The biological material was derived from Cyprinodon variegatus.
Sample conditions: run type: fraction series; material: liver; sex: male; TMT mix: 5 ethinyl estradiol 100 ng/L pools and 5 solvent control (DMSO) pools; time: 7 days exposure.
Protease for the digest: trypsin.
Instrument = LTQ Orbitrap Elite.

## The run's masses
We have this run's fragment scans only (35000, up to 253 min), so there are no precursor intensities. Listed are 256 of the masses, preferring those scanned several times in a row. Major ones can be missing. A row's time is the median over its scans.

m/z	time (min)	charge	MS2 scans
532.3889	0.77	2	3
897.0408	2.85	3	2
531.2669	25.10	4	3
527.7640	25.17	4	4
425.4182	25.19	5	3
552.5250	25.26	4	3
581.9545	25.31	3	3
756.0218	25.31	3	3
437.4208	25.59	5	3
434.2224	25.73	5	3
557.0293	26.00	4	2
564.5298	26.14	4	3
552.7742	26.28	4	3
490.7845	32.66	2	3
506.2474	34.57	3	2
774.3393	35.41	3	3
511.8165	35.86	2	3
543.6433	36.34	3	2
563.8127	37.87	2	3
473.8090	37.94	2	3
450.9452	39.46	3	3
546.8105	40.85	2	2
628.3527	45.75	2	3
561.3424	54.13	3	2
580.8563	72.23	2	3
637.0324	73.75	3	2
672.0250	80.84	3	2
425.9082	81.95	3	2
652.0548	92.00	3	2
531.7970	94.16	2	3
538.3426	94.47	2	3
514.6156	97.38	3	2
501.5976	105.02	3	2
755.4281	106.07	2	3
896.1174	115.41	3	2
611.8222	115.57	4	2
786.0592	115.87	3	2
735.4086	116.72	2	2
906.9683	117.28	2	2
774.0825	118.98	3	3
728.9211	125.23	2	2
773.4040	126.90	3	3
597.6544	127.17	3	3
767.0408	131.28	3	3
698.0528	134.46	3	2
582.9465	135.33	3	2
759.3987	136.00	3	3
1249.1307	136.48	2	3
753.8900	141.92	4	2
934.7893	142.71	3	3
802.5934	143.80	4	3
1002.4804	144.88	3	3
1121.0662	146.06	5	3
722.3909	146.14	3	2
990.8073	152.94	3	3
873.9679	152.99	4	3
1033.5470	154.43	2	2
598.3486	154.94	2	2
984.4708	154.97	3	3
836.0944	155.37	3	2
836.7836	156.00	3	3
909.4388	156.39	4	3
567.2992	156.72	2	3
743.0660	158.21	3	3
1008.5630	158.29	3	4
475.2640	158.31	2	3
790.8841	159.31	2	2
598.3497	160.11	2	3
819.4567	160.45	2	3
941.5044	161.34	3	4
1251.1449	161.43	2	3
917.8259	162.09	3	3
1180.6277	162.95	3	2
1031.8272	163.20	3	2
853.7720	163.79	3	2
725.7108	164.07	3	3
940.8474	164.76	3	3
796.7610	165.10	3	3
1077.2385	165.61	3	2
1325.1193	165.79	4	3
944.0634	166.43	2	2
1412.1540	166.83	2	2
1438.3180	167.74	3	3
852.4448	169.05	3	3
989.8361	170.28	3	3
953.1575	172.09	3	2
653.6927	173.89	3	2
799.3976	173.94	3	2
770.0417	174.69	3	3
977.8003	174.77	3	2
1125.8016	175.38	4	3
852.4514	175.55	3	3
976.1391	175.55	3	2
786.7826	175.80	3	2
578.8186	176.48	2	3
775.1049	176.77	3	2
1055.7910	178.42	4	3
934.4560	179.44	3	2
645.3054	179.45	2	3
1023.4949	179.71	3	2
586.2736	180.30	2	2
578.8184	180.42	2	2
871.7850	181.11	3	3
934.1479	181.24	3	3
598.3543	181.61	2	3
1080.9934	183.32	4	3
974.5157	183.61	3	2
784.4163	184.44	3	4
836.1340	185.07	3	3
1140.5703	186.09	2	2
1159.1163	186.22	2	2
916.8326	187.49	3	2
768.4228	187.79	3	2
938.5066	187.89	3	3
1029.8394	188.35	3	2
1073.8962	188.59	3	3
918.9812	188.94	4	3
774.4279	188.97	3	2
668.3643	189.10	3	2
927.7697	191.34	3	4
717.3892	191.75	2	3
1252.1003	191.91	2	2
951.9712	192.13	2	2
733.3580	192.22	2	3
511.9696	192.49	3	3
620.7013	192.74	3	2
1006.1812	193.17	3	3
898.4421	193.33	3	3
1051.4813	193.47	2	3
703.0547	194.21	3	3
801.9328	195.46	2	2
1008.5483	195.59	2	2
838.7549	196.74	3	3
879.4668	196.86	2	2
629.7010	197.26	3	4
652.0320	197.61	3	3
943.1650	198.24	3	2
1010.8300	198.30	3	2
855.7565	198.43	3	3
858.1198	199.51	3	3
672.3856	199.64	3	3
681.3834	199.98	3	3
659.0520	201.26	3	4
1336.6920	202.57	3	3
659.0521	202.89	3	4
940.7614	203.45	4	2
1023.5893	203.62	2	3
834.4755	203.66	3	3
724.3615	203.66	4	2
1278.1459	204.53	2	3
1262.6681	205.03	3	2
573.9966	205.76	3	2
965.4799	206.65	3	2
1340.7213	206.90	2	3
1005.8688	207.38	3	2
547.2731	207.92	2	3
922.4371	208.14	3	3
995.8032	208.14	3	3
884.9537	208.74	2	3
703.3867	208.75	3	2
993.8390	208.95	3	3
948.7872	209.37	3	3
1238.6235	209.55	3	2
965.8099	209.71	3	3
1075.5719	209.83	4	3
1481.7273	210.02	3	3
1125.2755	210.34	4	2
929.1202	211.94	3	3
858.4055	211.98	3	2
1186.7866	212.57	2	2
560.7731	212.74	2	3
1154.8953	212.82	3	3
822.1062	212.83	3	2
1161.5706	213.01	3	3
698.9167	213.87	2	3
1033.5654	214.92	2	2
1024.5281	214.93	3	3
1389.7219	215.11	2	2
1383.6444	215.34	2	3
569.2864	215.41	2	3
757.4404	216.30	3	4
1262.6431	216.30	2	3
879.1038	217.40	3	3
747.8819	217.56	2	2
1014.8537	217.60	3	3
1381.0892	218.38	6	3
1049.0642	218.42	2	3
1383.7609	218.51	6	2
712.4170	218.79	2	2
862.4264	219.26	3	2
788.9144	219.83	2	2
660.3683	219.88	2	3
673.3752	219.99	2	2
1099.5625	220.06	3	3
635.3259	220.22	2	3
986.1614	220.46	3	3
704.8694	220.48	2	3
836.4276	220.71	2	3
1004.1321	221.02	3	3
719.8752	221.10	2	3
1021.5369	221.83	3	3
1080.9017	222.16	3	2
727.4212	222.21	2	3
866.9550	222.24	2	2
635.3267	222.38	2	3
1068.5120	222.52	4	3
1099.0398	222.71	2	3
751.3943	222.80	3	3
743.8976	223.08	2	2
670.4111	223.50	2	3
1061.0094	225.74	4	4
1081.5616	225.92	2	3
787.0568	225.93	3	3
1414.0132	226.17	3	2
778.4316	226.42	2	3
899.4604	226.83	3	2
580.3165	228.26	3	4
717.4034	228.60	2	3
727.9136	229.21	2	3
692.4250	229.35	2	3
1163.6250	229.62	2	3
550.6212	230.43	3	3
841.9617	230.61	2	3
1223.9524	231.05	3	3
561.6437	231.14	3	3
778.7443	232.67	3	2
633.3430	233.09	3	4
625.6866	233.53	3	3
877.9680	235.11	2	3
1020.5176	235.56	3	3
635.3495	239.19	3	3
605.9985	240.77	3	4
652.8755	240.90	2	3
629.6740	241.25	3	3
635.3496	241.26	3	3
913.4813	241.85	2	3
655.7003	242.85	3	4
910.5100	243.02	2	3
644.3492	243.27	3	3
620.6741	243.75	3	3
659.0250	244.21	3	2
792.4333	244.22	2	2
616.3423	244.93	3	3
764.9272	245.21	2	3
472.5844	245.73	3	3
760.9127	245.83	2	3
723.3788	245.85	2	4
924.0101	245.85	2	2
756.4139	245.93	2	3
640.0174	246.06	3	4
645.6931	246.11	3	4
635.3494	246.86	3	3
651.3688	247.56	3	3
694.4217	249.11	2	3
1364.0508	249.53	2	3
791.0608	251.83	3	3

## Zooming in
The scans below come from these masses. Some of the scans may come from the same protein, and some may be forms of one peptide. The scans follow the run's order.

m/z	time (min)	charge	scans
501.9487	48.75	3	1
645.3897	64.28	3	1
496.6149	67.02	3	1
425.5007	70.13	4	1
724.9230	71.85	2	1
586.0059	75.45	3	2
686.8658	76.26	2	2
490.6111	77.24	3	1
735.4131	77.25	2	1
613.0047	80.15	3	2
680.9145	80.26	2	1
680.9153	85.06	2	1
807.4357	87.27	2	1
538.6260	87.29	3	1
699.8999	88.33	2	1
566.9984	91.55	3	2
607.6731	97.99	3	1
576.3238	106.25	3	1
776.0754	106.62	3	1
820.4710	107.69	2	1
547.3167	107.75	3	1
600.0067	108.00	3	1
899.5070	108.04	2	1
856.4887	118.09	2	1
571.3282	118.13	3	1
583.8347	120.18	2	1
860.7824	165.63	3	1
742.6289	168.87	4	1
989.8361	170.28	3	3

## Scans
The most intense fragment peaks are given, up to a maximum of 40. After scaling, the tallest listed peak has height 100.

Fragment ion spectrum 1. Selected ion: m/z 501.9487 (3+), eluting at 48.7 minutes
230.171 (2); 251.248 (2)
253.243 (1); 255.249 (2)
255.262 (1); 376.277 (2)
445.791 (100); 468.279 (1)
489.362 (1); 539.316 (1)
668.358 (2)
Labelled peaks:
mz,ion
376.28,y1 +K(tmt)
489.36,y2 +L
468.28,b2 +(tmt)-HT
539.32,b3 +A
668.36,b4 +E
230.17,tag ion
Proposed sequence: (tmt)-HTAEM(ox)EALK(tmt) (high)

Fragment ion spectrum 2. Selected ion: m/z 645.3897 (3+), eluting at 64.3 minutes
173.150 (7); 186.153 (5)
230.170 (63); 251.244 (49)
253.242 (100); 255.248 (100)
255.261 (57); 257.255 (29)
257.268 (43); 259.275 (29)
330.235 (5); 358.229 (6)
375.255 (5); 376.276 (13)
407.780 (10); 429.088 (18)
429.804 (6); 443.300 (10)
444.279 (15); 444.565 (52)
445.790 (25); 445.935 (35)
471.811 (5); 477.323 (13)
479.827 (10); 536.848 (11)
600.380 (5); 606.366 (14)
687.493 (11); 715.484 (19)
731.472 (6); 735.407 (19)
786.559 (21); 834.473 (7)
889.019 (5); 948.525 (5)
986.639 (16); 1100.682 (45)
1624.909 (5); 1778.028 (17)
Labelled peaks:
mz,ion
376.28,y1 +K(tmt)
477.32,y2 +T
606.37,y3 +E
735.41,y4 +E
834.47,y5 +V
948.53,y6 +N
358.23,b1 +(tmt)-Q
715.48,b2 +K(tmt)
407.78,b3++ +V
443.30,b4++ +A
986.64,b5 +T
1100.68,b6 +N
600.38,b7++ +V
330.24,a1
687.49,a2
786.56,a3
230.17,tag ion
Proposed sequence: (tmt)-QK(tmt)VATNVEETK(tmt) (very high)

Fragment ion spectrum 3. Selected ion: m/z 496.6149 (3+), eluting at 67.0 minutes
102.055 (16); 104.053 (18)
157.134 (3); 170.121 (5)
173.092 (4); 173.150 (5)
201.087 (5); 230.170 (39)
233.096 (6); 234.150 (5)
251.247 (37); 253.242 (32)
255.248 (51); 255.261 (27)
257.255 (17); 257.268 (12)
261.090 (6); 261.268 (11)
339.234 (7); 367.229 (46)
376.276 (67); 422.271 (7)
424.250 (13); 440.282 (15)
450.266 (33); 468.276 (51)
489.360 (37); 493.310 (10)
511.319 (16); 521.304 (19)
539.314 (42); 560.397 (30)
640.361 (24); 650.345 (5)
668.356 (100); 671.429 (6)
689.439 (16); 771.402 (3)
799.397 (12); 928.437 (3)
Against scan 1, this peptide measures about 16.00 Da lighter. Recurring here: scan 1's b2, b3, b4, y1 and y2.
Labelled peaks:
mz,ion
376.28,y1 +K(tmt)
489.36,y2 +L
560.40,y3 +A
689.44,y4 +E
367.23,b1 +(tmt)-H
468.28,b2 +T
539.31,b3 +A
668.36,b4 +E
799.40,b5 +M
928.44,b6 +E
671.43,y4-H2O
450.27,b2-H2O
521.30,b3-H2O
650.35,b4-H2O
339.23,a1
440.28,a2
511.32,a3
640.36,a4
771.40,a5
173.09,int TA
201.09,int AE
233.10,int EM-CO
261.09,int EM
102.06,imm. E
104.05,imm. M
230.17,tag ion
Proposed sequence: (tmt)-HTAEMEALK(tmt) (very high)

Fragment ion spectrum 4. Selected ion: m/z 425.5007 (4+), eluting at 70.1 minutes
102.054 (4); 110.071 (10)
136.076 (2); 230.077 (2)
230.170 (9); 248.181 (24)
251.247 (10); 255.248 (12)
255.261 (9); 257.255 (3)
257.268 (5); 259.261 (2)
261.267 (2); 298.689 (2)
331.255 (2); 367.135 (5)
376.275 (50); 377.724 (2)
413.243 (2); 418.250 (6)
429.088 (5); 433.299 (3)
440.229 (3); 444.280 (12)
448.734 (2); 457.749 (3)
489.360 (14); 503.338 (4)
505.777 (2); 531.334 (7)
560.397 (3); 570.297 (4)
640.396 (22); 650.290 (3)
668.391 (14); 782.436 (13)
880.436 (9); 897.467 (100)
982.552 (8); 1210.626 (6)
Labelled peaks:
mz,ion
376.28,y1 +K(tmt)
489.36,y2 +L
560.40,y3 +A
418.25,b2 +(tmt)-TS
531.33,b3 +I
668.39,b4 +H
782.44,b5 +N
897.47,b6 +D
505.78,b7++ +I
570.30,b8++ +E
1210.63,b9 +A
880.44,b6-NH3
440.23,b6-H2O++
503.34,a3
640.40,a4
230.08,int ND
367.14,int HND
102.05,imm. E
110.07,imm. H
230.17,tag ion
Proposed sequence: (tmt)-TSIHNDIEALK(tmt) (very high)

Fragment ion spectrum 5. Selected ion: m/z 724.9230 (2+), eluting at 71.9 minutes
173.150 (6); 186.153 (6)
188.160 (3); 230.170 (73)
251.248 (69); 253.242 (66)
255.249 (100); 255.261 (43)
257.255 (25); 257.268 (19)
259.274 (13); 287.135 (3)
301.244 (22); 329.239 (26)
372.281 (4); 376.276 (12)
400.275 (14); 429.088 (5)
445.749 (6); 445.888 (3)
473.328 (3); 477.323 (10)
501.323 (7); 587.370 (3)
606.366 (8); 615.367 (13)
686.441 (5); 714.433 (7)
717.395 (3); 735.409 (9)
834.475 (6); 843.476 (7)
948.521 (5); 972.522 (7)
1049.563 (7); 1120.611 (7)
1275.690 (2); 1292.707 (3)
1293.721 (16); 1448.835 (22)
Against scan 2, this peptide measures about 485.32 Da lighter. Shared peaks include that scan's y1, y2, y3, y4, y5 and y6. Moved by the same mass: that scan's b5 to 501.32 (b3 here), b6 to 615.37 (b4 here).
Labelled peaks:
mz,ion
376.28,y1 +K(tmt)
477.32,y2 +T
606.37,y3 +E
735.41,y4 +E
834.48,y5 +V
948.52,y6 +N
1049.56,y7 +T
1120.61,y8 +A
329.24,b1 +(tmt)-V
400.28,b2 +A
501.32,b3 +T
615.37,b4 +N
714.43,b5 +V
843.48,b6 +E
972.52,b7 +E
717.40,y4-H2O
301.24,a1
372.28,a2
473.33,a3
587.37,a4
686.44,a5
1448.84,p
287.14,int ATN
230.17,tag ion
Proposed sequence: (tmt)-VATNVEETK(tmt) (very high)

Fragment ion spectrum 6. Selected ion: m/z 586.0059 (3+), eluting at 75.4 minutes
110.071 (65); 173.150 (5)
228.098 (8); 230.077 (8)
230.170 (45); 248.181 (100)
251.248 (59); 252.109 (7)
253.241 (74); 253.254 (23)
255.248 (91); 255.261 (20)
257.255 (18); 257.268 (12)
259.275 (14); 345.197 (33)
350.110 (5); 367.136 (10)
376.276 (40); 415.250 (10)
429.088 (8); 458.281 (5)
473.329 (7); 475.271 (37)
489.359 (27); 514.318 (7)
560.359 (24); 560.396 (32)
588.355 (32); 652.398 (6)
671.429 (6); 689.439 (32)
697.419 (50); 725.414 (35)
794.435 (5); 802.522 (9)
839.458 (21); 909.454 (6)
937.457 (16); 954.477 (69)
Labelled peaks: -
Proposed sequence: unassigned

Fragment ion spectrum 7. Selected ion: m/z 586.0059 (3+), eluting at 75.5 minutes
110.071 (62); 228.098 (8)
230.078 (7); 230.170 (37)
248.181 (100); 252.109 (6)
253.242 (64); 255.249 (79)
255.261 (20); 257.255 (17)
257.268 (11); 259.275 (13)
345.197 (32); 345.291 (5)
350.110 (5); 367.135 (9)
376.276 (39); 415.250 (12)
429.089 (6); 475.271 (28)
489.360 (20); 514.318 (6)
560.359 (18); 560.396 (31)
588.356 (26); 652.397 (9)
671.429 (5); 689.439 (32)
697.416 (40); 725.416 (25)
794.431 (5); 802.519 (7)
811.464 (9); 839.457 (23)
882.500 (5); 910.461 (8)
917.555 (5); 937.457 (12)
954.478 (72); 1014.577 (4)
Labelled peaks: -
Proposed sequence: not identified

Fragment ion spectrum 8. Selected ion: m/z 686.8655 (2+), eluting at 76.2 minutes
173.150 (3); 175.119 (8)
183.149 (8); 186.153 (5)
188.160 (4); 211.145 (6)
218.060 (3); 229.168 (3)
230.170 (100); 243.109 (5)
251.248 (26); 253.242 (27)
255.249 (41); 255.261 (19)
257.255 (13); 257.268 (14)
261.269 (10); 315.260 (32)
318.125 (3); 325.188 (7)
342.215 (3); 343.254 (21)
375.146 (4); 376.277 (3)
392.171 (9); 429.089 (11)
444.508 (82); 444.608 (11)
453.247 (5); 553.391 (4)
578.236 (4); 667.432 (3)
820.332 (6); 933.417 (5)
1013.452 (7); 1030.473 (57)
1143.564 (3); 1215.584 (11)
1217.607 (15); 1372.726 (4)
Labelled peaks:
mz,ion
175.12,y1 +R
392.17,y3 +GC(cam)
578.24,y5 +GE
820.33,y7 +NQ
933.42,y8 +L
1030.47,y9 +P
343.25,b1 +(tmt)-I
553.39,b3 +PL
667.43,b4 +N
318.13,y2-NH3
375.15,y3-NH3
1013.45,y9-NH3
315.26,a1
1372.73,p
325.19,int PLN
453.25,int PLNQ
230.17,tag ion
Proposed sequence: (tmt)-IPLNQGEGC(cam)R (very high)

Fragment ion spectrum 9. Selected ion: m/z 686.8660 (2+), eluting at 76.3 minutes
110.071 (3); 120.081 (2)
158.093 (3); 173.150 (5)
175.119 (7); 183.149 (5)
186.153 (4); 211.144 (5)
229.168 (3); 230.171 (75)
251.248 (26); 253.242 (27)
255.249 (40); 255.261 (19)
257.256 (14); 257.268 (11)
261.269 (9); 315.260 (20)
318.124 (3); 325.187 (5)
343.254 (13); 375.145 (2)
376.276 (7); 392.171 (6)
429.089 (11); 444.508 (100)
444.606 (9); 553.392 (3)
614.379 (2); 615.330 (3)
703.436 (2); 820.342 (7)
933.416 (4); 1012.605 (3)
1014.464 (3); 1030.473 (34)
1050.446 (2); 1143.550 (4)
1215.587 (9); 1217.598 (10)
Same precursor as scan 8 and at about the same time. Shared peaks include scan 8's b1, b3, y1, y3, y7, y8 and y9.
Labelled peaks:
mz,ion
175.12,y1 +R
392.17,y3 +GC(cam)
820.34,y7
933.42,y8 +L
1030.47,y9 +P
343.25,b1 +(tmt)-I
553.39,b3 +PL
158.09,y1-NH3
318.12,y2-NH3
375.15,y3-NH3
315.26,a1
230.17,tag ion
Proposed sequence: (tmt)-IPLNQGEGC(cam)R (very high)

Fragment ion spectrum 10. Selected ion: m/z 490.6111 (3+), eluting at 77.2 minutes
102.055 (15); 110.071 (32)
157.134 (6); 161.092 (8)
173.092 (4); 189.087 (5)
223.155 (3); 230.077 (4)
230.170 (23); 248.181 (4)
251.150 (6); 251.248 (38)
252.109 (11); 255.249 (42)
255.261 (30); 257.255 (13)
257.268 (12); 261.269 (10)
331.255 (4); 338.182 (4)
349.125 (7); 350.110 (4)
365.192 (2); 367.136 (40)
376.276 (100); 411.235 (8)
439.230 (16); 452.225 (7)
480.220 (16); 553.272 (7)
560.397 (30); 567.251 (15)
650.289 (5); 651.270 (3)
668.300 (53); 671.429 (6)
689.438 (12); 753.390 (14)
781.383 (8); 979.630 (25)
Compared with scan 4, this peptide measures about 229.16 Da lighter. Recurring here: scan 4's y1 and y3. Shifted by that mass: scan 4's b2 to 189.09, b4 to 439.23, b5 to 553.27, b6 to 668.30.
Labelled peaks:
mz,ion
376.28,y1 +K(tmt)
560.40,y3 +AL
689.44,y4 +E
189.09,b2 +TS
439.23,b4 +IH
553.27,b5 +N
668.30,b6 +D
781.38,b7 +I
671.43,y4-H2O
650.29,b6-H2O
651.27,b6-NH3
161.09,a2
411.24,a4
753.39,a7
223.16,int IH-CO
230.08,int ND
251.15,int IH
252.11,int HN
338.18,int SIH
365.19,int IHN
367.14,int HND
452.23,int SIHN
480.22,int IHND
102.06,imm. E
110.07,imm. H
230.17,tag ion
Proposed sequence: TSIHNDIEALK(tmt) (very high)

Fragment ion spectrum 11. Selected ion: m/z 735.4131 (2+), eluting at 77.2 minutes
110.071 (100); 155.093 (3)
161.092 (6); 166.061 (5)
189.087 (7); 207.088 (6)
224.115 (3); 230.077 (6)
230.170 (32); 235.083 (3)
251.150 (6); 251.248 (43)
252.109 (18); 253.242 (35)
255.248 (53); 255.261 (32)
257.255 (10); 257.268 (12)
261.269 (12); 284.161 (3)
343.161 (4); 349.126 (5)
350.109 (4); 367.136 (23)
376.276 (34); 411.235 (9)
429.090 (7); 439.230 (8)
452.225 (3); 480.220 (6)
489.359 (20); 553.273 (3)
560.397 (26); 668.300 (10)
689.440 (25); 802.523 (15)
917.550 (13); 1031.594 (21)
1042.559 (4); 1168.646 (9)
Same neutral mass as scan 10, at another charge and at about the same time. Shared peaks include scan 10's b2, b4, b5, b6, y1, y3 and y4.
Labelled peaks:
mz,ion
376.28,y1 +K(tmt)
489.36,y2 +L
560.40,y3 +A
689.44,y4 +E
802.52,y5 +I
917.55,y6 +D
1031.59,y7 +N
1168.65,y8 +H
189.09,b2 +TS
439.23,b4 +IH
553.27,b5 +N
668.30,b6 +D
284.16,b3-H2O
161.09,a2
411.24,a4
224.12,int HN-CO
230.08,int ND
251.15,int IH
252.11,int HN
343.16,int NDI
367.14,int HND
452.23,int SIHN
480.22,int IHND
110.07,imm. H
230.17,tag ion
Proposed sequence: TSIHNDIEALK(tmt) (very high)

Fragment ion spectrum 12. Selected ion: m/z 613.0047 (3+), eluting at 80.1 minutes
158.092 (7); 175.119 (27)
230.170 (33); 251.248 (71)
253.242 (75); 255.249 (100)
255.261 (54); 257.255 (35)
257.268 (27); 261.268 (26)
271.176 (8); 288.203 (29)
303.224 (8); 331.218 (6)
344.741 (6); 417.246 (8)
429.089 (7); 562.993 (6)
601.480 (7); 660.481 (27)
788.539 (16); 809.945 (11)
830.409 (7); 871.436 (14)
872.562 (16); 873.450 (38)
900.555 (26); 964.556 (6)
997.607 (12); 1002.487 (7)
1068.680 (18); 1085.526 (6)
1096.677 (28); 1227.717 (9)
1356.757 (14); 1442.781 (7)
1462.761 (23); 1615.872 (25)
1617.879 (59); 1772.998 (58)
Labelled peaks:
mz,ion
175.12,y1 +R
288.20,y2 +L
417.25,y3 +E
873.45,y7
1002.49,y8 +E
331.22,b1 +(tmt)-T
344.74,b2++ +K(tmt)
964.56,b4 +M(ox)E
158.09,y1-NH3
271.18,y2-NH3
1085.53,y9-CH4SO
1442.78,y10-CH4SO
900.56,b4-CH4SO
997.61,b5-CH4SO
1096.68,b6-CH4SO
1227.72,b7-CH4SO
1356.76,b8-CH4SO
303.22,a1
660.48,a2
230.17,tag ion
Proposed sequence: (tmt)-TK(tmt)M(ox)EPVMEELR (very high)

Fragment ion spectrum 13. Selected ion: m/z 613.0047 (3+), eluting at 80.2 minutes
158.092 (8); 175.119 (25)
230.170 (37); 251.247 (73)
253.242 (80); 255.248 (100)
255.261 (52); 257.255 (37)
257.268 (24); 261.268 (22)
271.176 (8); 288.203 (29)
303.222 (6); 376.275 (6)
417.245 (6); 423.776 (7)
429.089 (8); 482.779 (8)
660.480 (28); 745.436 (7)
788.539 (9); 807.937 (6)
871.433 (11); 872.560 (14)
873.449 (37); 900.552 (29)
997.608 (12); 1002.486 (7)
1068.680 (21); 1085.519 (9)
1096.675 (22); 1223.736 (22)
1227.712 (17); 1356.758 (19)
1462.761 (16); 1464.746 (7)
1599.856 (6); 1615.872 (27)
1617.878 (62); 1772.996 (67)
Same precursor as scan 12 and at about the same time. Shared peaks include scan 12's y1, y2, y3, y7 and y8.
Labelled peaks:
mz,ion
175.12,y1 +R
288.20,y2 +L
417.25,y3 +E
873.45,y7
1002.49,y8 +E
482.78,b4++
158.09,y1-NH3
271.18,y2-NH3
900.55,b4-CH4SO
997.61,b5-CH4SO
1096.68,b6-CH4SO
1227.71,b7-CH4SO
1356.76,b8-CH4SO
303.22,a1
660.48,a2
230.17,tag ion
Proposed sequence: (tmt)-TK(tmt)M(ox)EPVMEELR (very high)

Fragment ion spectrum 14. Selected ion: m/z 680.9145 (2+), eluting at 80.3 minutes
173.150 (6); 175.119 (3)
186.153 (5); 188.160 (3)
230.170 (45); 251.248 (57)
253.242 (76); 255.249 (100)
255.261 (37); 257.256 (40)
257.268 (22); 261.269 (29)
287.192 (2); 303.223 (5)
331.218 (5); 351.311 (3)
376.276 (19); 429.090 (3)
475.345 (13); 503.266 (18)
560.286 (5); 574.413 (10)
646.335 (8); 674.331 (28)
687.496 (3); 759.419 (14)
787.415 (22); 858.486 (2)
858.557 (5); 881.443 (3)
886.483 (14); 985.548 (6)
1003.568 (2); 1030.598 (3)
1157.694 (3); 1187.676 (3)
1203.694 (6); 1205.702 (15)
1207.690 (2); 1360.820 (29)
Labelled peaks:
mz,ion
376.28,y1 +K(tmt)
475.35,y2 +V
574.41,y3 +V
687.50,y4 +I
858.56,y6 +GN
331.22,b1 +(tmt)-T
503.27,b3 +GN(deam)
560.29,b4 +G
674.33,b5 +N
787.42,b6 +I
886.48,b7 +V
985.55,b8 +V
303.22,a1
646.34,a5
759.42,a6
858.49,a7
1360.82,p
230.17,tag ion
Proposed sequence: (tmt)-TGN(deam)GNIVVK(tmt) (very high)

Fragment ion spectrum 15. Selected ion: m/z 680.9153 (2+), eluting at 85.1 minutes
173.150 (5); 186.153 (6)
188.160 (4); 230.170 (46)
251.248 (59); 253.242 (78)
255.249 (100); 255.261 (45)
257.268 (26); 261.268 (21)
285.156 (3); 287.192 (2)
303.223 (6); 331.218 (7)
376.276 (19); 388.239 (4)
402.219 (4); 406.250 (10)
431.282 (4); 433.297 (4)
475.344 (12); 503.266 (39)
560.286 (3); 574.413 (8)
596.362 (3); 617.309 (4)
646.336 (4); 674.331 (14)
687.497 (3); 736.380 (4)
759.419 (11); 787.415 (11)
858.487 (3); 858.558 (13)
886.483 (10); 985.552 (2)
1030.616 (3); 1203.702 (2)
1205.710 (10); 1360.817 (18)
The same precursor as scan 14, but 5 min later. Shared peaks include scan 14's b6, b7, b8, y1, y2, y3, y4 and y6.
Labelled peaks:
mz,ion
376.28,y1 +K(tmt)
475.34,y2 +V
574.41,y3 +V
687.50,y4 +I
858.56,y6 +GN
1030.62,y8 +GN(deam)
331.22,b1 +(tmt)-T
388.24,b2 +G
503.27,b3 +N(deam)
560.29,b4 +G
674.33,b5 +N
787.42,b6 +I
886.48,b7 +V
985.55,b8 +V
303.22,a1
646.34,a5
759.42,a6
858.49,a7
1360.82,p
285.16,int GNI
230.17,tag ion
Proposed sequence: (tmt)-TGN(deam)GNIVVK(tmt) (very high)

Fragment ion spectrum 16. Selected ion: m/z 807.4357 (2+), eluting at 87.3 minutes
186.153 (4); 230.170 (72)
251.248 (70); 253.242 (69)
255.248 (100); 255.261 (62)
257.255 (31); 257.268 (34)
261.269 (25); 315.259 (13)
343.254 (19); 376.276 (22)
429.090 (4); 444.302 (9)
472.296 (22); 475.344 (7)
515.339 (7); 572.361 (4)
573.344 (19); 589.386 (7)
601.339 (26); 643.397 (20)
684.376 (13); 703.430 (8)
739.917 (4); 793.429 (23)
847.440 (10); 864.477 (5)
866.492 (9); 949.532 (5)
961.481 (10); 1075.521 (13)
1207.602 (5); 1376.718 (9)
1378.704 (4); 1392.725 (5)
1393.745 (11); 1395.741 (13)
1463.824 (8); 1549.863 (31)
Labelled peaks:
mz,ion
376.28,y1 +K(tmt)
475.34,y2 +V
589.39,y3 +N
703.43,y4 +N
866.49,y5 +Y
343.25,b1 +(tmt)-L
472.30,b2 +E
601.34,b3 +E
572.36,y3-NH3
949.53,y6-CH4SO
684.38,b4-CH4SO
847.44,b5-CH4SO
961.48,b6-CH4SO
1075.52,b7-CH4SO
315.26,a1
444.30,a2
573.34,a3
230.17,tag ion
Proposed sequence: (tmt)-LEEM(ox)YNNVK(tmt) (very high)

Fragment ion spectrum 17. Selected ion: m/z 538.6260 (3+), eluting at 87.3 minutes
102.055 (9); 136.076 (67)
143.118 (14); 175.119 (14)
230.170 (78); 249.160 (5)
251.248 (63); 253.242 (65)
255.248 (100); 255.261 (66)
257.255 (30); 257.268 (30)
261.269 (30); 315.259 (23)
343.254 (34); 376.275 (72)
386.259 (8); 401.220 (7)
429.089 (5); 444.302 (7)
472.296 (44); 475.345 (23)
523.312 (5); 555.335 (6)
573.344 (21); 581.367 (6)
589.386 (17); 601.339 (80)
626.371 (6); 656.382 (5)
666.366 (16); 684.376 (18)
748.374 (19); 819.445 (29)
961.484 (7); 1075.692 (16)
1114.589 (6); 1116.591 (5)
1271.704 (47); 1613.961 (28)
Same neutral mass as scan 16, at another charge and at about the same time. Shared peaks include scan 16's b1, b2, b3, y1, y2 and y3.
Labelled peaks:
mz,ion
376.28,y1 +K(tmt)
475.35,y2 +V
589.39,y3 +N
343.25,b1 +(tmt)-L
472.30,b2 +E
601.34,b3 +E
748.37,b4 +M(ox)
684.38,b4-CH4SO
961.48,b6-CH4SO
315.26,a1
444.30,a2
573.34,a3
102.06,imm. E
136.08,imm. Y
230.17,tag ion
Proposed sequence: (tmt)-LEEM(ox)YNNVK(tmt) (very high)

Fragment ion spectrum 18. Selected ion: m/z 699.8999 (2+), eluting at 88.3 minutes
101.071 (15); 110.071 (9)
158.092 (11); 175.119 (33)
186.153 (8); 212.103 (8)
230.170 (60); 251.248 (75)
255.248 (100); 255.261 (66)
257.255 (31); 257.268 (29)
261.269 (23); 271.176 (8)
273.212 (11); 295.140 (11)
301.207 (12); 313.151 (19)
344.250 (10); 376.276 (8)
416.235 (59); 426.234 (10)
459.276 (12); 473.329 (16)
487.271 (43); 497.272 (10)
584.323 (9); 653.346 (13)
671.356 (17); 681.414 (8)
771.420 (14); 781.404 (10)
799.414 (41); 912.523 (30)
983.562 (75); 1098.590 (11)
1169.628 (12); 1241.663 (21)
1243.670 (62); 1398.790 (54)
Labelled peaks:
mz,ion
175.12,y1 +R
912.52,y8
983.56,y9 +A
1098.59,y10 +D
301.21,b1 +(tmt)-A
416.24,b2 +D
487.27,b3 +A
584.32,b4 +P
671.36,b5 +S
799.41,b6 +Q
158.09,y1-NH3
271.18,y2-NH3
653.35,b5-H2O
781.40,b6-H2O
273.21,a1
459.28,a3
771.42,a6
1398.79,p
295.14,int PSQ-H2O
313.15,int PSQ
426.23,int PSQL
497.27,int PSQLA
101.07,imm. Q
230.17,tag ion
Proposed sequence: (tmt)-ADAPSQLAQIR (very high)

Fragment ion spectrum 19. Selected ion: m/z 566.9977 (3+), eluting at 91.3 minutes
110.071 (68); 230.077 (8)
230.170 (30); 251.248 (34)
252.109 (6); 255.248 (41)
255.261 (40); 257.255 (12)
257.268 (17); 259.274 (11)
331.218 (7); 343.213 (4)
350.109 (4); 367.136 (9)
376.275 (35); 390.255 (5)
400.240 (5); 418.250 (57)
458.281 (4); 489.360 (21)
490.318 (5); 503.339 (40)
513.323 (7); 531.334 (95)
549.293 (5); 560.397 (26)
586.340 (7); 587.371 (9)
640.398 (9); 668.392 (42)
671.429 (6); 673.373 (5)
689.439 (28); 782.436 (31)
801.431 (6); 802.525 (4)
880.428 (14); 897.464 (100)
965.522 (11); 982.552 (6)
The same neutral mass as scan 4, in a different charge state, but 21 min later. Recurring here: that scan's b2, b3, b4, b5, b6, y1, y2 and y3.
Labelled peaks:
mz,ion
376.28,y1 +K(tmt)
489.36,y2 +L
560.40,y3 +A
689.44,y4 +E
802.53,y5 +I
331.22,b1 +(tmt)-T
418.25,b2 +S
531.33,b3 +I
668.39,b4 +H
782.44,b5 +N
897.46,b6 +D
671.43,y4-H2O
400.24,b2-H2O
513.32,b3-H2O
880.43,b6-NH3
390.26,a2
503.34,a3
640.40,a4
230.08,int ND
252.11,int HN
367.14,int HND
110.07,imm. H
230.17,tag ion
Proposed sequence: (tmt)-TSIHNDIEALK(tmt) (very high)
Apparently also in the isolation window: (tmt)-DLQSQIQAPNK(tmt), 3+, precursor 567.33. Ions: b2 458.28, y2 490.32, b3 586.34, y3 587.37, b4 673.37, b5 801.43

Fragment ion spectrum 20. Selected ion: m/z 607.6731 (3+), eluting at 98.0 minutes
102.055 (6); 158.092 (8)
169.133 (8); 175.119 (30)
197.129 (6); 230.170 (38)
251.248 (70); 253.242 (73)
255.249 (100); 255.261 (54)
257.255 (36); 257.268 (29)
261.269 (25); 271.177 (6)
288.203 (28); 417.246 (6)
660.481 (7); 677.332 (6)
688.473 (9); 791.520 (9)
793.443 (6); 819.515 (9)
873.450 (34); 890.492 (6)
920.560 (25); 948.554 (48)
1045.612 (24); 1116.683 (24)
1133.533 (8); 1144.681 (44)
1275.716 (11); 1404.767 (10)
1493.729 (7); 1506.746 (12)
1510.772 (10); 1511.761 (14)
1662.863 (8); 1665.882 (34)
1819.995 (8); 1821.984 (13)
Against scan 12, the neutral mass is about 15.99 Da lighter. Shared peaks include scan 12's y1, y2, y3 and y7. Shifted by that mass: that scan's b4 to 948.55.
Labelled peaks:
mz,ion
175.12,y1 +R
288.20,y2 +L
417.25,y3 +E
677.33,y5 +ME
873.45,y7 +PV
1133.53,y9 +ME
688.47,b2 +(tmt)-TK(tmt)
819.52,b3 +M
948.55,b4 +E
1045.61,b5 +P
1144.68,b6 +V
1275.72,b7 +M
1404.77,b8 +E
158.09,y1-NH3
271.18,y2-NH3
660.48,a2
791.52,a3
920.56,a4
1116.68,a6
102.06,imm. E
230.17,tag ion
Proposed sequence: (tmt)-TK(tmt)MEPVMEELR (very high)

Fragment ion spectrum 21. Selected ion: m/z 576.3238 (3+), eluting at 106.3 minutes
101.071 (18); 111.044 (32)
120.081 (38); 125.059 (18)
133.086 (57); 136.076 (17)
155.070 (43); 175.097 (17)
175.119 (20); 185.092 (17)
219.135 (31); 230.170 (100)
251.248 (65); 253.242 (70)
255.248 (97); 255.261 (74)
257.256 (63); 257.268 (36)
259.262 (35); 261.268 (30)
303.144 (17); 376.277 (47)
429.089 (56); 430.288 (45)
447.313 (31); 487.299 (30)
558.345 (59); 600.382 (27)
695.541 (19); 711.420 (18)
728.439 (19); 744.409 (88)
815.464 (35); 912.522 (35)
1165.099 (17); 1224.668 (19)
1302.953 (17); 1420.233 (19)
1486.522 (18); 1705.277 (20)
Compared with scan 18, this peptide measures about 328.16 Da heavier. Shared peaks include that scan's y1 and y8. Shifted by that mass: scan 18's b2 to 744.41 (b5 here).
Labelled peaks:
mz,ion
175.12,y1 +R
487.30,y4 +AQI
600.38,y5 +L
728.44,y6 +Q
912.52,y8 +PS
430.29,b2 +(tmt)-SL
558.35,b3 +Q
744.41,b5 +AD
711.42,y6-NH3
101.07,imm. Q
230.17,tag ion
Proposed sequence: (tmt)-SLQADAPSQLAQIR (high)

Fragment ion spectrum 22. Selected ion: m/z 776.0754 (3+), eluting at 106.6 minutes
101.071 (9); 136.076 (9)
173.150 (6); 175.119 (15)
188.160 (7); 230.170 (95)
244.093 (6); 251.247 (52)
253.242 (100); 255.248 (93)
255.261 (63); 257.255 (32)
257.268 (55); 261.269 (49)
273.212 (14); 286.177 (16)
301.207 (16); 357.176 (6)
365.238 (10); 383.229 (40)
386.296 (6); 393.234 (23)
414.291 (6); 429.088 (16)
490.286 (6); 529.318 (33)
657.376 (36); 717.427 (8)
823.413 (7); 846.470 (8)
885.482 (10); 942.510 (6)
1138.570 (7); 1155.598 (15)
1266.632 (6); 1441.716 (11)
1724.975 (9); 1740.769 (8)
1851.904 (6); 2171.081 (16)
Labelled peaks:
mz,ion
175.12,y1 +R
1155.60,y7
301.21,b1 +(tmt)-A
414.29,b2 +L
529.32,b3 +D
657.38,b4 +Q
885.48,b6 +LD
942.51,b7 +G
717.43,y4-NH3
846.47,y5-NH3
1138.57,y7-NH3
1266.63,y8-NH3
273.21,a1
386.30,a2
357.18,int LDQ
101.07,imm. Q
136.08,imm. Y
230.17,tag ion
Proposed sequence: (tmt)-ALDQLDGTQYEEMK(tmt)AR (very high)

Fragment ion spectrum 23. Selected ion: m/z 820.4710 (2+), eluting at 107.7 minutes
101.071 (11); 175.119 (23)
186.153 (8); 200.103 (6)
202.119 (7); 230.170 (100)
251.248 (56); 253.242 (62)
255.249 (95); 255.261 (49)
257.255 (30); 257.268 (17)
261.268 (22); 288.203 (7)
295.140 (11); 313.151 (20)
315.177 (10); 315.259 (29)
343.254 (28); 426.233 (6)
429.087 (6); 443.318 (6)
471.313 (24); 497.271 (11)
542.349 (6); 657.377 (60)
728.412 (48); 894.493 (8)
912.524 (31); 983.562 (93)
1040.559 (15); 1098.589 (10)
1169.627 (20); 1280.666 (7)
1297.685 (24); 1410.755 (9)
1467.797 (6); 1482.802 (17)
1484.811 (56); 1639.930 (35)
Against scan 21, the neutral mass is about 87.02 Da lighter. Recurring here: scan 21's y1 and y8. Shifted by that mass: that scan's b3 to 471.31 (b2 here), b5 to 657.38 (b4 here).
Labelled peaks:
mz,ion
175.12,y1 +R
288.20,y2 +I
912.52,y8
983.56,y9 +A
1098.59,y10 +D
1169.63,y11 +A
1297.69,y12 +Q
343.25,b1 +(tmt)-L
471.31,b2 +Q
542.35,b3 +A
657.38,b4 +D
728.41,b5 +A
1040.56,b8 +PSQ
1280.67,y12-NH3
894.49,b7-H2O
315.26,a1
443.32,a2
1639.93,p
200.10,int QA
295.14,int PSQ-H2O
313.15,int PSQ
426.23,int PSQL
497.27,int PSQLA
101.07,imm. Q
230.17,tag ion
Proposed sequence: (tmt)-LQADAPSQLAQIR (very high)

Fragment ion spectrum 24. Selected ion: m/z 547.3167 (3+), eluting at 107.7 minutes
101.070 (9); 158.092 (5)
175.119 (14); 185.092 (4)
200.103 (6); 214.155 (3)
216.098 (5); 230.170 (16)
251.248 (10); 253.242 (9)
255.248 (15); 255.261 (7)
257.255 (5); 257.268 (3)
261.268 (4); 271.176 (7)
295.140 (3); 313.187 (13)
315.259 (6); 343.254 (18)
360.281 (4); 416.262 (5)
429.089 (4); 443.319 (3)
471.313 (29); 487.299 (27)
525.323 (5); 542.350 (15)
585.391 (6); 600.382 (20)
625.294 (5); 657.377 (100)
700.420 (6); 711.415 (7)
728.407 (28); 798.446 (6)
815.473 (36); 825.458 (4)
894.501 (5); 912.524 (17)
Same neutral mass as scan 23, in a different charge state and at about the same time. Shared peaks include that scan's b1, b2, b3, b4, b5, y1 and y8.
Labelled peaks:
mz,ion
175.12,y1 +R
416.26,y3 +QI
487.30,y4 +A
600.38,y5 +L
815.47,y7 +SQ
912.52,y8 +P
343.25,b1 +(tmt)-L
471.31,b2 +Q
542.35,b3 +A
657.38,b4 +D
728.41,b5 +A
158.09,y1-NH3
271.18,y2-NH3
711.42,y6-NH3
798.45,y7-NH3
525.32,b3-NH3
315.26,a1
443.32,a2
700.42,a5
185.09,int PS
200.10,int QA
216.10,int SQ
313.19,int QLA
101.07,imm. Q
230.17,tag ion
Proposed sequence: (tmt)-LQADAPSQLAQIR (very high)

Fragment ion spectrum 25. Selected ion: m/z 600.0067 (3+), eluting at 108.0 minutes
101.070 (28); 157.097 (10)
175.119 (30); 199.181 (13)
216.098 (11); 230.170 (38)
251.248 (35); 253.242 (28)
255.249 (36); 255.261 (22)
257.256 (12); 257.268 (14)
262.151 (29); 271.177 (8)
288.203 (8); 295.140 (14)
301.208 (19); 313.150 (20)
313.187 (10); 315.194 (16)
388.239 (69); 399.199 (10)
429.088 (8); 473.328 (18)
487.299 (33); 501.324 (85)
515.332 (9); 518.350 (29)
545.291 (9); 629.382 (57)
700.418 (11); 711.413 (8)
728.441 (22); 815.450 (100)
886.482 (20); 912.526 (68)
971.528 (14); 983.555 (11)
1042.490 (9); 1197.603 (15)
Compared with scan 21, the neutral mass is about 71.05 Da heavier. Shared peaks include scan 21's y1, y4, y6 and y8. Moved by the same mass: that scan's b2 to 501.32 (b3 here), b3 to 629.38 (b4 here), b5 to 815.45 (b6 here).
Labelled peaks:
mz,ion
175.12,y1 +R
288.20,y2 +I
487.30,y4 +AQ
728.44,y6 +QL
912.53,y8 +PS
301.21,b1 +(tmt)-A
388.24,b2 +S
501.32,b3 +L
629.38,b4 +Q
700.42,b5 +A
815.45,b6 +D
886.48,b7 +A
271.18,y2-NH3
711.41,y6-NH3
473.33,a3
216.10,int SQ
295.14,int PSQ-H2O
313.15,int PSQ
313.19,int LQA
101.07,imm. Q
230.17,tag ion
Proposed sequence: (tmt)-ASLQADAPSQLAQIR (very high)

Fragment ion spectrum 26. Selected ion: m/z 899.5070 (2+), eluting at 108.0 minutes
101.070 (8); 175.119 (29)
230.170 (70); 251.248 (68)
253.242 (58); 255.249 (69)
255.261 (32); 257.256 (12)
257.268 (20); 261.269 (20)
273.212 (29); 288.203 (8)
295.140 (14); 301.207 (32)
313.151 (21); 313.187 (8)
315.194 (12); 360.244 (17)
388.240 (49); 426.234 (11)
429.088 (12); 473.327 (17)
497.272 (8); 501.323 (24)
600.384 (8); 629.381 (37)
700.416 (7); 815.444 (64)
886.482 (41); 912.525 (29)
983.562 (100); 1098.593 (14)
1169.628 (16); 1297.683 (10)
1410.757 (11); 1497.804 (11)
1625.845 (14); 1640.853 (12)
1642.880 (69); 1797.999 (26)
The same neutral mass as scan 25, in a different charge state and at about the same time. Shared peaks include that scan's b3, b4, b5, b6, b7, y1, y2 and y8.
Labelled peaks:
mz,ion
175.12,y1 +R
288.20,y2 +I
600.38,y5 +LAQ
912.53,y8 +PSQ
983.56,y9 +A
1098.59,y10 +D
1169.63,y11 +A
1297.68,y12 +Q
1410.76,y13 +L
1497.80,y14 +S
301.21,b1 +(tmt)-A
388.24,b2 +S
501.32,b3 +L
629.38,b4 +Q
700.42,b5 +A
815.44,b6 +D
886.48,b7 +A
273.21,a1
360.24,a2
473.33,a3
1798.00,p
295.14,int PSQ-H2O
313.15,int PSQ
313.19,int LQA
426.23,int PSQL
497.27,int PSQLA
101.07,imm. Q
230.17,tag ion
Proposed sequence: (tmt)-ASLQADAPSQLAQIR (very high)

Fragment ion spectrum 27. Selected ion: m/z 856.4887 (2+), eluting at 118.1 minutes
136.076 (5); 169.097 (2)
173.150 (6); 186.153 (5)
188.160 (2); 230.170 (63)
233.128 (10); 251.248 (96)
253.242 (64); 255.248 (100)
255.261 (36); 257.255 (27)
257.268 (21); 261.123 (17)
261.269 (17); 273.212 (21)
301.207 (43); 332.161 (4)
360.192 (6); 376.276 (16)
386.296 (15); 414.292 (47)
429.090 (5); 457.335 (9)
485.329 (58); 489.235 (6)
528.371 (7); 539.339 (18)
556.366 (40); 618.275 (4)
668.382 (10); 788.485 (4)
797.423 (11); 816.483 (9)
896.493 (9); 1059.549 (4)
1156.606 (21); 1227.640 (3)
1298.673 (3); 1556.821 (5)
Labelled peaks:
mz,ion
376.28,y1 +K(tmt)
539.34,y2 +Y
668.38,y3 +E
797.42,y4 +E
896.49,y5 +V
1059.55,y6 +Y
1156.61,y7 +P
1227.64,y8 +A
1298.67,y9 +A
301.21,b1 +(tmt)-A
414.29,b2 +L
485.33,b3 +A
556.37,b4 +A
816.48,b6 +PY
273.21,a1
386.30,a2
457.34,a3
528.37,a4
788.49,a6
169.10,int AP
233.13,int PY-CO
261.12,int PY
332.16,int APY
360.19,int PYV
489.24,int PYVE
618.28,int PYVEE
136.08,imm. Y
230.17,tag ion
Proposed sequence: (tmt)-ALAAPYVEEYK(tmt) (very high)

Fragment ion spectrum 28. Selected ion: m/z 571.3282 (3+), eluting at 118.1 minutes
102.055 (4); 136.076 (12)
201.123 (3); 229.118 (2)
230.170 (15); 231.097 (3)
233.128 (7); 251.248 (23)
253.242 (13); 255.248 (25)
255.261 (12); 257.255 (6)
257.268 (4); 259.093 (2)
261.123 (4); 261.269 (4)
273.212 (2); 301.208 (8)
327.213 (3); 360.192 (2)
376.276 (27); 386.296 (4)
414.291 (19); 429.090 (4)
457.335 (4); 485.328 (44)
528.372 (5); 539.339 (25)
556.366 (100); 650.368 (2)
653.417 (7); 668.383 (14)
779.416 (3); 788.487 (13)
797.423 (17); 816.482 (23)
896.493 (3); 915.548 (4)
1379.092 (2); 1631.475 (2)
The same neutral mass as scan 27, in a different charge state and at about the same time. Recurring here: that scan's b3, b4, b6, y1, y2, y3, y4 and y5.
Labelled peaks:
mz,ion
376.28,y1 +K(tmt)
539.34,y2 +Y
668.38,y3 +E
797.42,y4 +E
896.49,y5 +V
301.21,b1 +(tmt)-A
414.29,b2 +L
485.33,b3 +A
556.37,b4 +A
653.42,b5 +P
816.48,b6 +Y
915.55,b7 +V
650.37,y3-H2O
779.42,y4-H2O
273.21,a1
386.30,a2
457.34,a3
528.37,a4
788.49,a6
201.12,int VE-CO
229.12,int VE
231.10,int EE-CO
233.13,int PY-CO
259.09,int EE
261.12,int PY
360.19,int PYV
102.06,imm. E
136.08,imm. Y
230.17,tag ion
Proposed sequence: (tmt)-ALAAPYVEEYK(tmt) (very high)

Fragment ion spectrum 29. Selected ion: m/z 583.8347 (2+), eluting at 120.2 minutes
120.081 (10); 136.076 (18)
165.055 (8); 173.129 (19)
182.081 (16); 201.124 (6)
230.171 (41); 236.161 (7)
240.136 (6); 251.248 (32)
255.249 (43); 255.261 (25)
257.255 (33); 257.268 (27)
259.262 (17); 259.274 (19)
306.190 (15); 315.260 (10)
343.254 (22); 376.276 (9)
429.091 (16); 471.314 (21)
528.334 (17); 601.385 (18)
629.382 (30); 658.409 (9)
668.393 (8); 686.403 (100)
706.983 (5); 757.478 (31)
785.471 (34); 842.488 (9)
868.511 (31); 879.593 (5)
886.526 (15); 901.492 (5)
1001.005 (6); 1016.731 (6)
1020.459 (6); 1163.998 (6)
Labelled peaks:
mz,ion
182.08,y1 +Y
343.25,b1 +(tmt)-L
471.31,b2 +Q
528.33,b3 +G
629.38,b4 +T
686.40,b5 +G
785.47,b6 +V
886.53,b7 +T
668.39,b5-H2O
868.51,b7-H2O
315.26,a1
601.39,a4
658.41,a5
757.48,a6
173.13,int VT-CO
201.12,int VT
136.08,imm. Y
230.17,tag ion
Proposed sequence: (tmt)-LQGTGVTVY (very high)

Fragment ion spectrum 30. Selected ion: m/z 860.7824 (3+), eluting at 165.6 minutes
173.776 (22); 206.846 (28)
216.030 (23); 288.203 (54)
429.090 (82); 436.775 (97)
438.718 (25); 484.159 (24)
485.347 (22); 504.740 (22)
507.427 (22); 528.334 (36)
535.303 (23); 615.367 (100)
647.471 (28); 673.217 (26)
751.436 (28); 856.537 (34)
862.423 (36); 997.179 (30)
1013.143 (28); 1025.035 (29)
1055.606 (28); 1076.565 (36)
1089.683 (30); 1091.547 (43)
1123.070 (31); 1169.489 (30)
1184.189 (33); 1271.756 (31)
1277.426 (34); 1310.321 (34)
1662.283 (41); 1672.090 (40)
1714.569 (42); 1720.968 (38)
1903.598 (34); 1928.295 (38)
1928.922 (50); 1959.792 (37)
Labelled peaks:
mz,ion
288.20,y2 +LR
862.42,y8
1076.57,y10 +TI
528.33,b3 +(tmt)-AQV
615.37,b4 +S
1091.55,b8
Proposed sequence: (tmt)-AQVSPYTDNVVTTIAESTADLR (high)

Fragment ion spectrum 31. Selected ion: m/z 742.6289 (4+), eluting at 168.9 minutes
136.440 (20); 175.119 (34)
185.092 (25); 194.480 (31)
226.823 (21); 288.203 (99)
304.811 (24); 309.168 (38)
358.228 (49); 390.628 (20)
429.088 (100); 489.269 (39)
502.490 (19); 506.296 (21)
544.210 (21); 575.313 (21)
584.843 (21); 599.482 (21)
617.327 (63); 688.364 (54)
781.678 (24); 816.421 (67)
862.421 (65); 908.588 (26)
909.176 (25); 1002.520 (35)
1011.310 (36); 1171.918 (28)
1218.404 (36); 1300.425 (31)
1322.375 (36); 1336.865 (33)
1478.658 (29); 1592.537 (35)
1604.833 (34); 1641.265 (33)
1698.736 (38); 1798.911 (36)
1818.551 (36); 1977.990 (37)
Compared with scan 30, this peptide measures about 387.16 Da heavier. Recurring here: scan 30's y2 and y8. Moved by the same mass: that scan's b4 to 1002.52 (b7 here).
Labelled peaks:
mz,ion
175.12,y1 +R
288.20,y2 +L
575.31,y5 +TAD
862.42,y8 +AES
358.23,b1 +(tmt)-Q
489.27,b2 +M
617.33,b3 +Q
688.36,b4 +A
816.42,b5 +Q
1002.52,b7 +VS
Proposed sequence: (tmt)-QMQAQVSPYTDNVVTTIAESTADLR (high)

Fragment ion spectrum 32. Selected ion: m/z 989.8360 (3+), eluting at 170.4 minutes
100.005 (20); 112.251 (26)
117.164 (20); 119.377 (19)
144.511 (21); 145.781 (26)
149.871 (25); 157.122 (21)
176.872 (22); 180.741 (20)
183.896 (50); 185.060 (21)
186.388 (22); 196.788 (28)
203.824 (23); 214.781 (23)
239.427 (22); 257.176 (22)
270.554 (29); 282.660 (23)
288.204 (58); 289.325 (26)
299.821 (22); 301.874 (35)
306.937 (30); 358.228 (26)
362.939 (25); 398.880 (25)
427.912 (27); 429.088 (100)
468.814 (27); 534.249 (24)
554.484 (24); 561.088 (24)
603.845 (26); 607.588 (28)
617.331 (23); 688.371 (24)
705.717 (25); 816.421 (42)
The same neutral mass as scan 31, in a different charge state. The peaks in common include scan 31's b1, b3, b4, b5 and y2.
Labelled peaks:
mz,ion
288.20,y2 +LR
358.23,b1 +(tmt)-Q
617.33,b3 +MQ
688.37,b4 +A
816.42,b5 +Q
Proposed sequence: (tmt)-QMQAQVSPYTDNVVTTIAESTADLR (low)

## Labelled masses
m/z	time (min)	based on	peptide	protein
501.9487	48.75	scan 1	(tmt)-HTAEM(ox)EALK(tmt)	Apolipoprotein A-Ib (A0A3Q2D4Y7)
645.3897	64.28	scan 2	(tmt)-QK(tmt)VATNVEETK(tmt)	Apolipoprotein A-Ib (A0A3Q2D4Y7)
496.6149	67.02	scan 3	(tmt)-HTAEMEALK(tmt)	Apolipoprotein A-Ib (A0A3Q2D4Y7)
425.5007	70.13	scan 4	(tmt)-TSIHNDIEALK(tmt)	Apolipoprotein A-Ib (A0A3Q2D4Y7)
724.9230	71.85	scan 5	(tmt)-VATNVEETK(tmt)	Apolipoprotein A-Ib (A0A3Q2D4Y7)
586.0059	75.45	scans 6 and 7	unknown	-
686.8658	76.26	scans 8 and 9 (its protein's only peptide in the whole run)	(tmt)-IPLNQGEGC(cam)R	Endoplasmic reticulum-Golgi intermediate compartment protein (A0A3Q2G808) (rests on one peptide)
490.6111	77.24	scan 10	TSIHNDIEALK(tmt)	Apolipoprotein A-Ib (A0A3Q2D4Y7)
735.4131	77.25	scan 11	TSIHNDIEALK(tmt)	Apolipoprotein A-Ib (A0A3Q2D4Y7)
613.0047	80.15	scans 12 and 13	(tmt)-TK(tmt)M(ox)EPVMEELR	Apolipoprotein A-Ib (A0A3Q2D4Y7)
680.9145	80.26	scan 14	(tmt)-TGN(deam)GNIVVK(tmt)	Si:ch211-107o10.3 (A0A3Q2D4U4)
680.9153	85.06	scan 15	(tmt)-TGN(deam)GNIVVK(tmt)	Si:ch211-107o10.3 (A0A3Q2D4U4)
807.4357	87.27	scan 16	(tmt)-LEEM(ox)YNNVK(tmt)	Apolipoprotein A-Ib (A0A3Q2D4Y7)
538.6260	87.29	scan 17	(tmt)-LEEM(ox)YNNVK(tmt)	Apolipoprotein A-Ib (A0A3Q2D4Y7)
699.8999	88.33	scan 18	(tmt)-ADAPSQLAQIR	Apolipoprotein A-Ib (A0A3Q2D4Y7)
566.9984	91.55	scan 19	(tmt)-TSIHNDIEALK(tmt)	Apolipoprotein A-Ib (A0A3Q2D4Y7)
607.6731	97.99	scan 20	(tmt)-TK(tmt)MEPVMEELR	Apolipoprotein A-Ib (A0A3Q2D4Y7)
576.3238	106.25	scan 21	(tmt)-SLQADAPSQLAQIR	Apolipoprotein A-Ib (A0A3Q2D4Y7)
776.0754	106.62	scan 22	(tmt)-ALDQLDGTQYEEMK(tmt)AR	Apolipoprotein A-Ib (A0A3Q2D4Y7)
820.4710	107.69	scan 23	(tmt)-LQADAPSQLAQIR	Apolipoprotein A-Ib (A0A3Q2D4Y7)
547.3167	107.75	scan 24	(tmt)-LQADAPSQLAQIR	Apolipoprotein A-Ib (A0A3Q2D4Y7)
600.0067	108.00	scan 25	(tmt)-ASLQADAPSQLAQIR	Apolipoprotein A-Ib (A0A3Q2D4Y7)
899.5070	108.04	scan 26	(tmt)-ASLQADAPSQLAQIR	Apolipoprotein A-Ib (A0A3Q2D4Y7)
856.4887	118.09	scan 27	(tmt)-ALAAPYVEEYK(tmt)	Apolipoprotein A-Ib (A0A3Q2D4Y7)
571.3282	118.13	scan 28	(tmt)-ALAAPYVEEYK(tmt)	Apolipoprotein A-Ib (A0A3Q2D4Y7)
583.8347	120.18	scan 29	(tmt)-LQGTGVTVY	Si:ch211-107o10.3 (A0A3Q2D4U4)
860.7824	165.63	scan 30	(tmt)-AQVSPYTDNVVTTIAESTADLR	Apolipoprotein A-Ib (A0A3Q2D4Y7)
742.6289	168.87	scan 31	(tmt)-QMQAQVSPYTDNVVTTIAESTADLR	Apolipoprotein A-Ib (A0A3Q2D4Y7)
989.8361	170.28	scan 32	(tmt)-QMQAQVSPYTDNVVTTIAESTADLR (uncertain)	Apolipoprotein A-Ib (A0A3Q2D4Y7), if the peptide is right

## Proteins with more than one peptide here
- Scans 1, 2, 3, 4, 5, 10, 11, 12, 13, 16, 17, 18, 19, 20, 21, 22, 23, 24, 25, 26, 27, 28, 30 and 31: 14 peptides of Apolipoprotein A-Ib (A0A3Q2D4Y7). These scans cover residues 19-33, 50-65, 70-114, 150-180 and 203-213 of its 263 residues. Scan 32 may belong here too.
- Scans 14, 15 and 29: 2 peptides of Si:ch211-107o10.3 (A0A3Q2D4U4). These scans cover residues 20-28 and 151-159 of its 252 residues.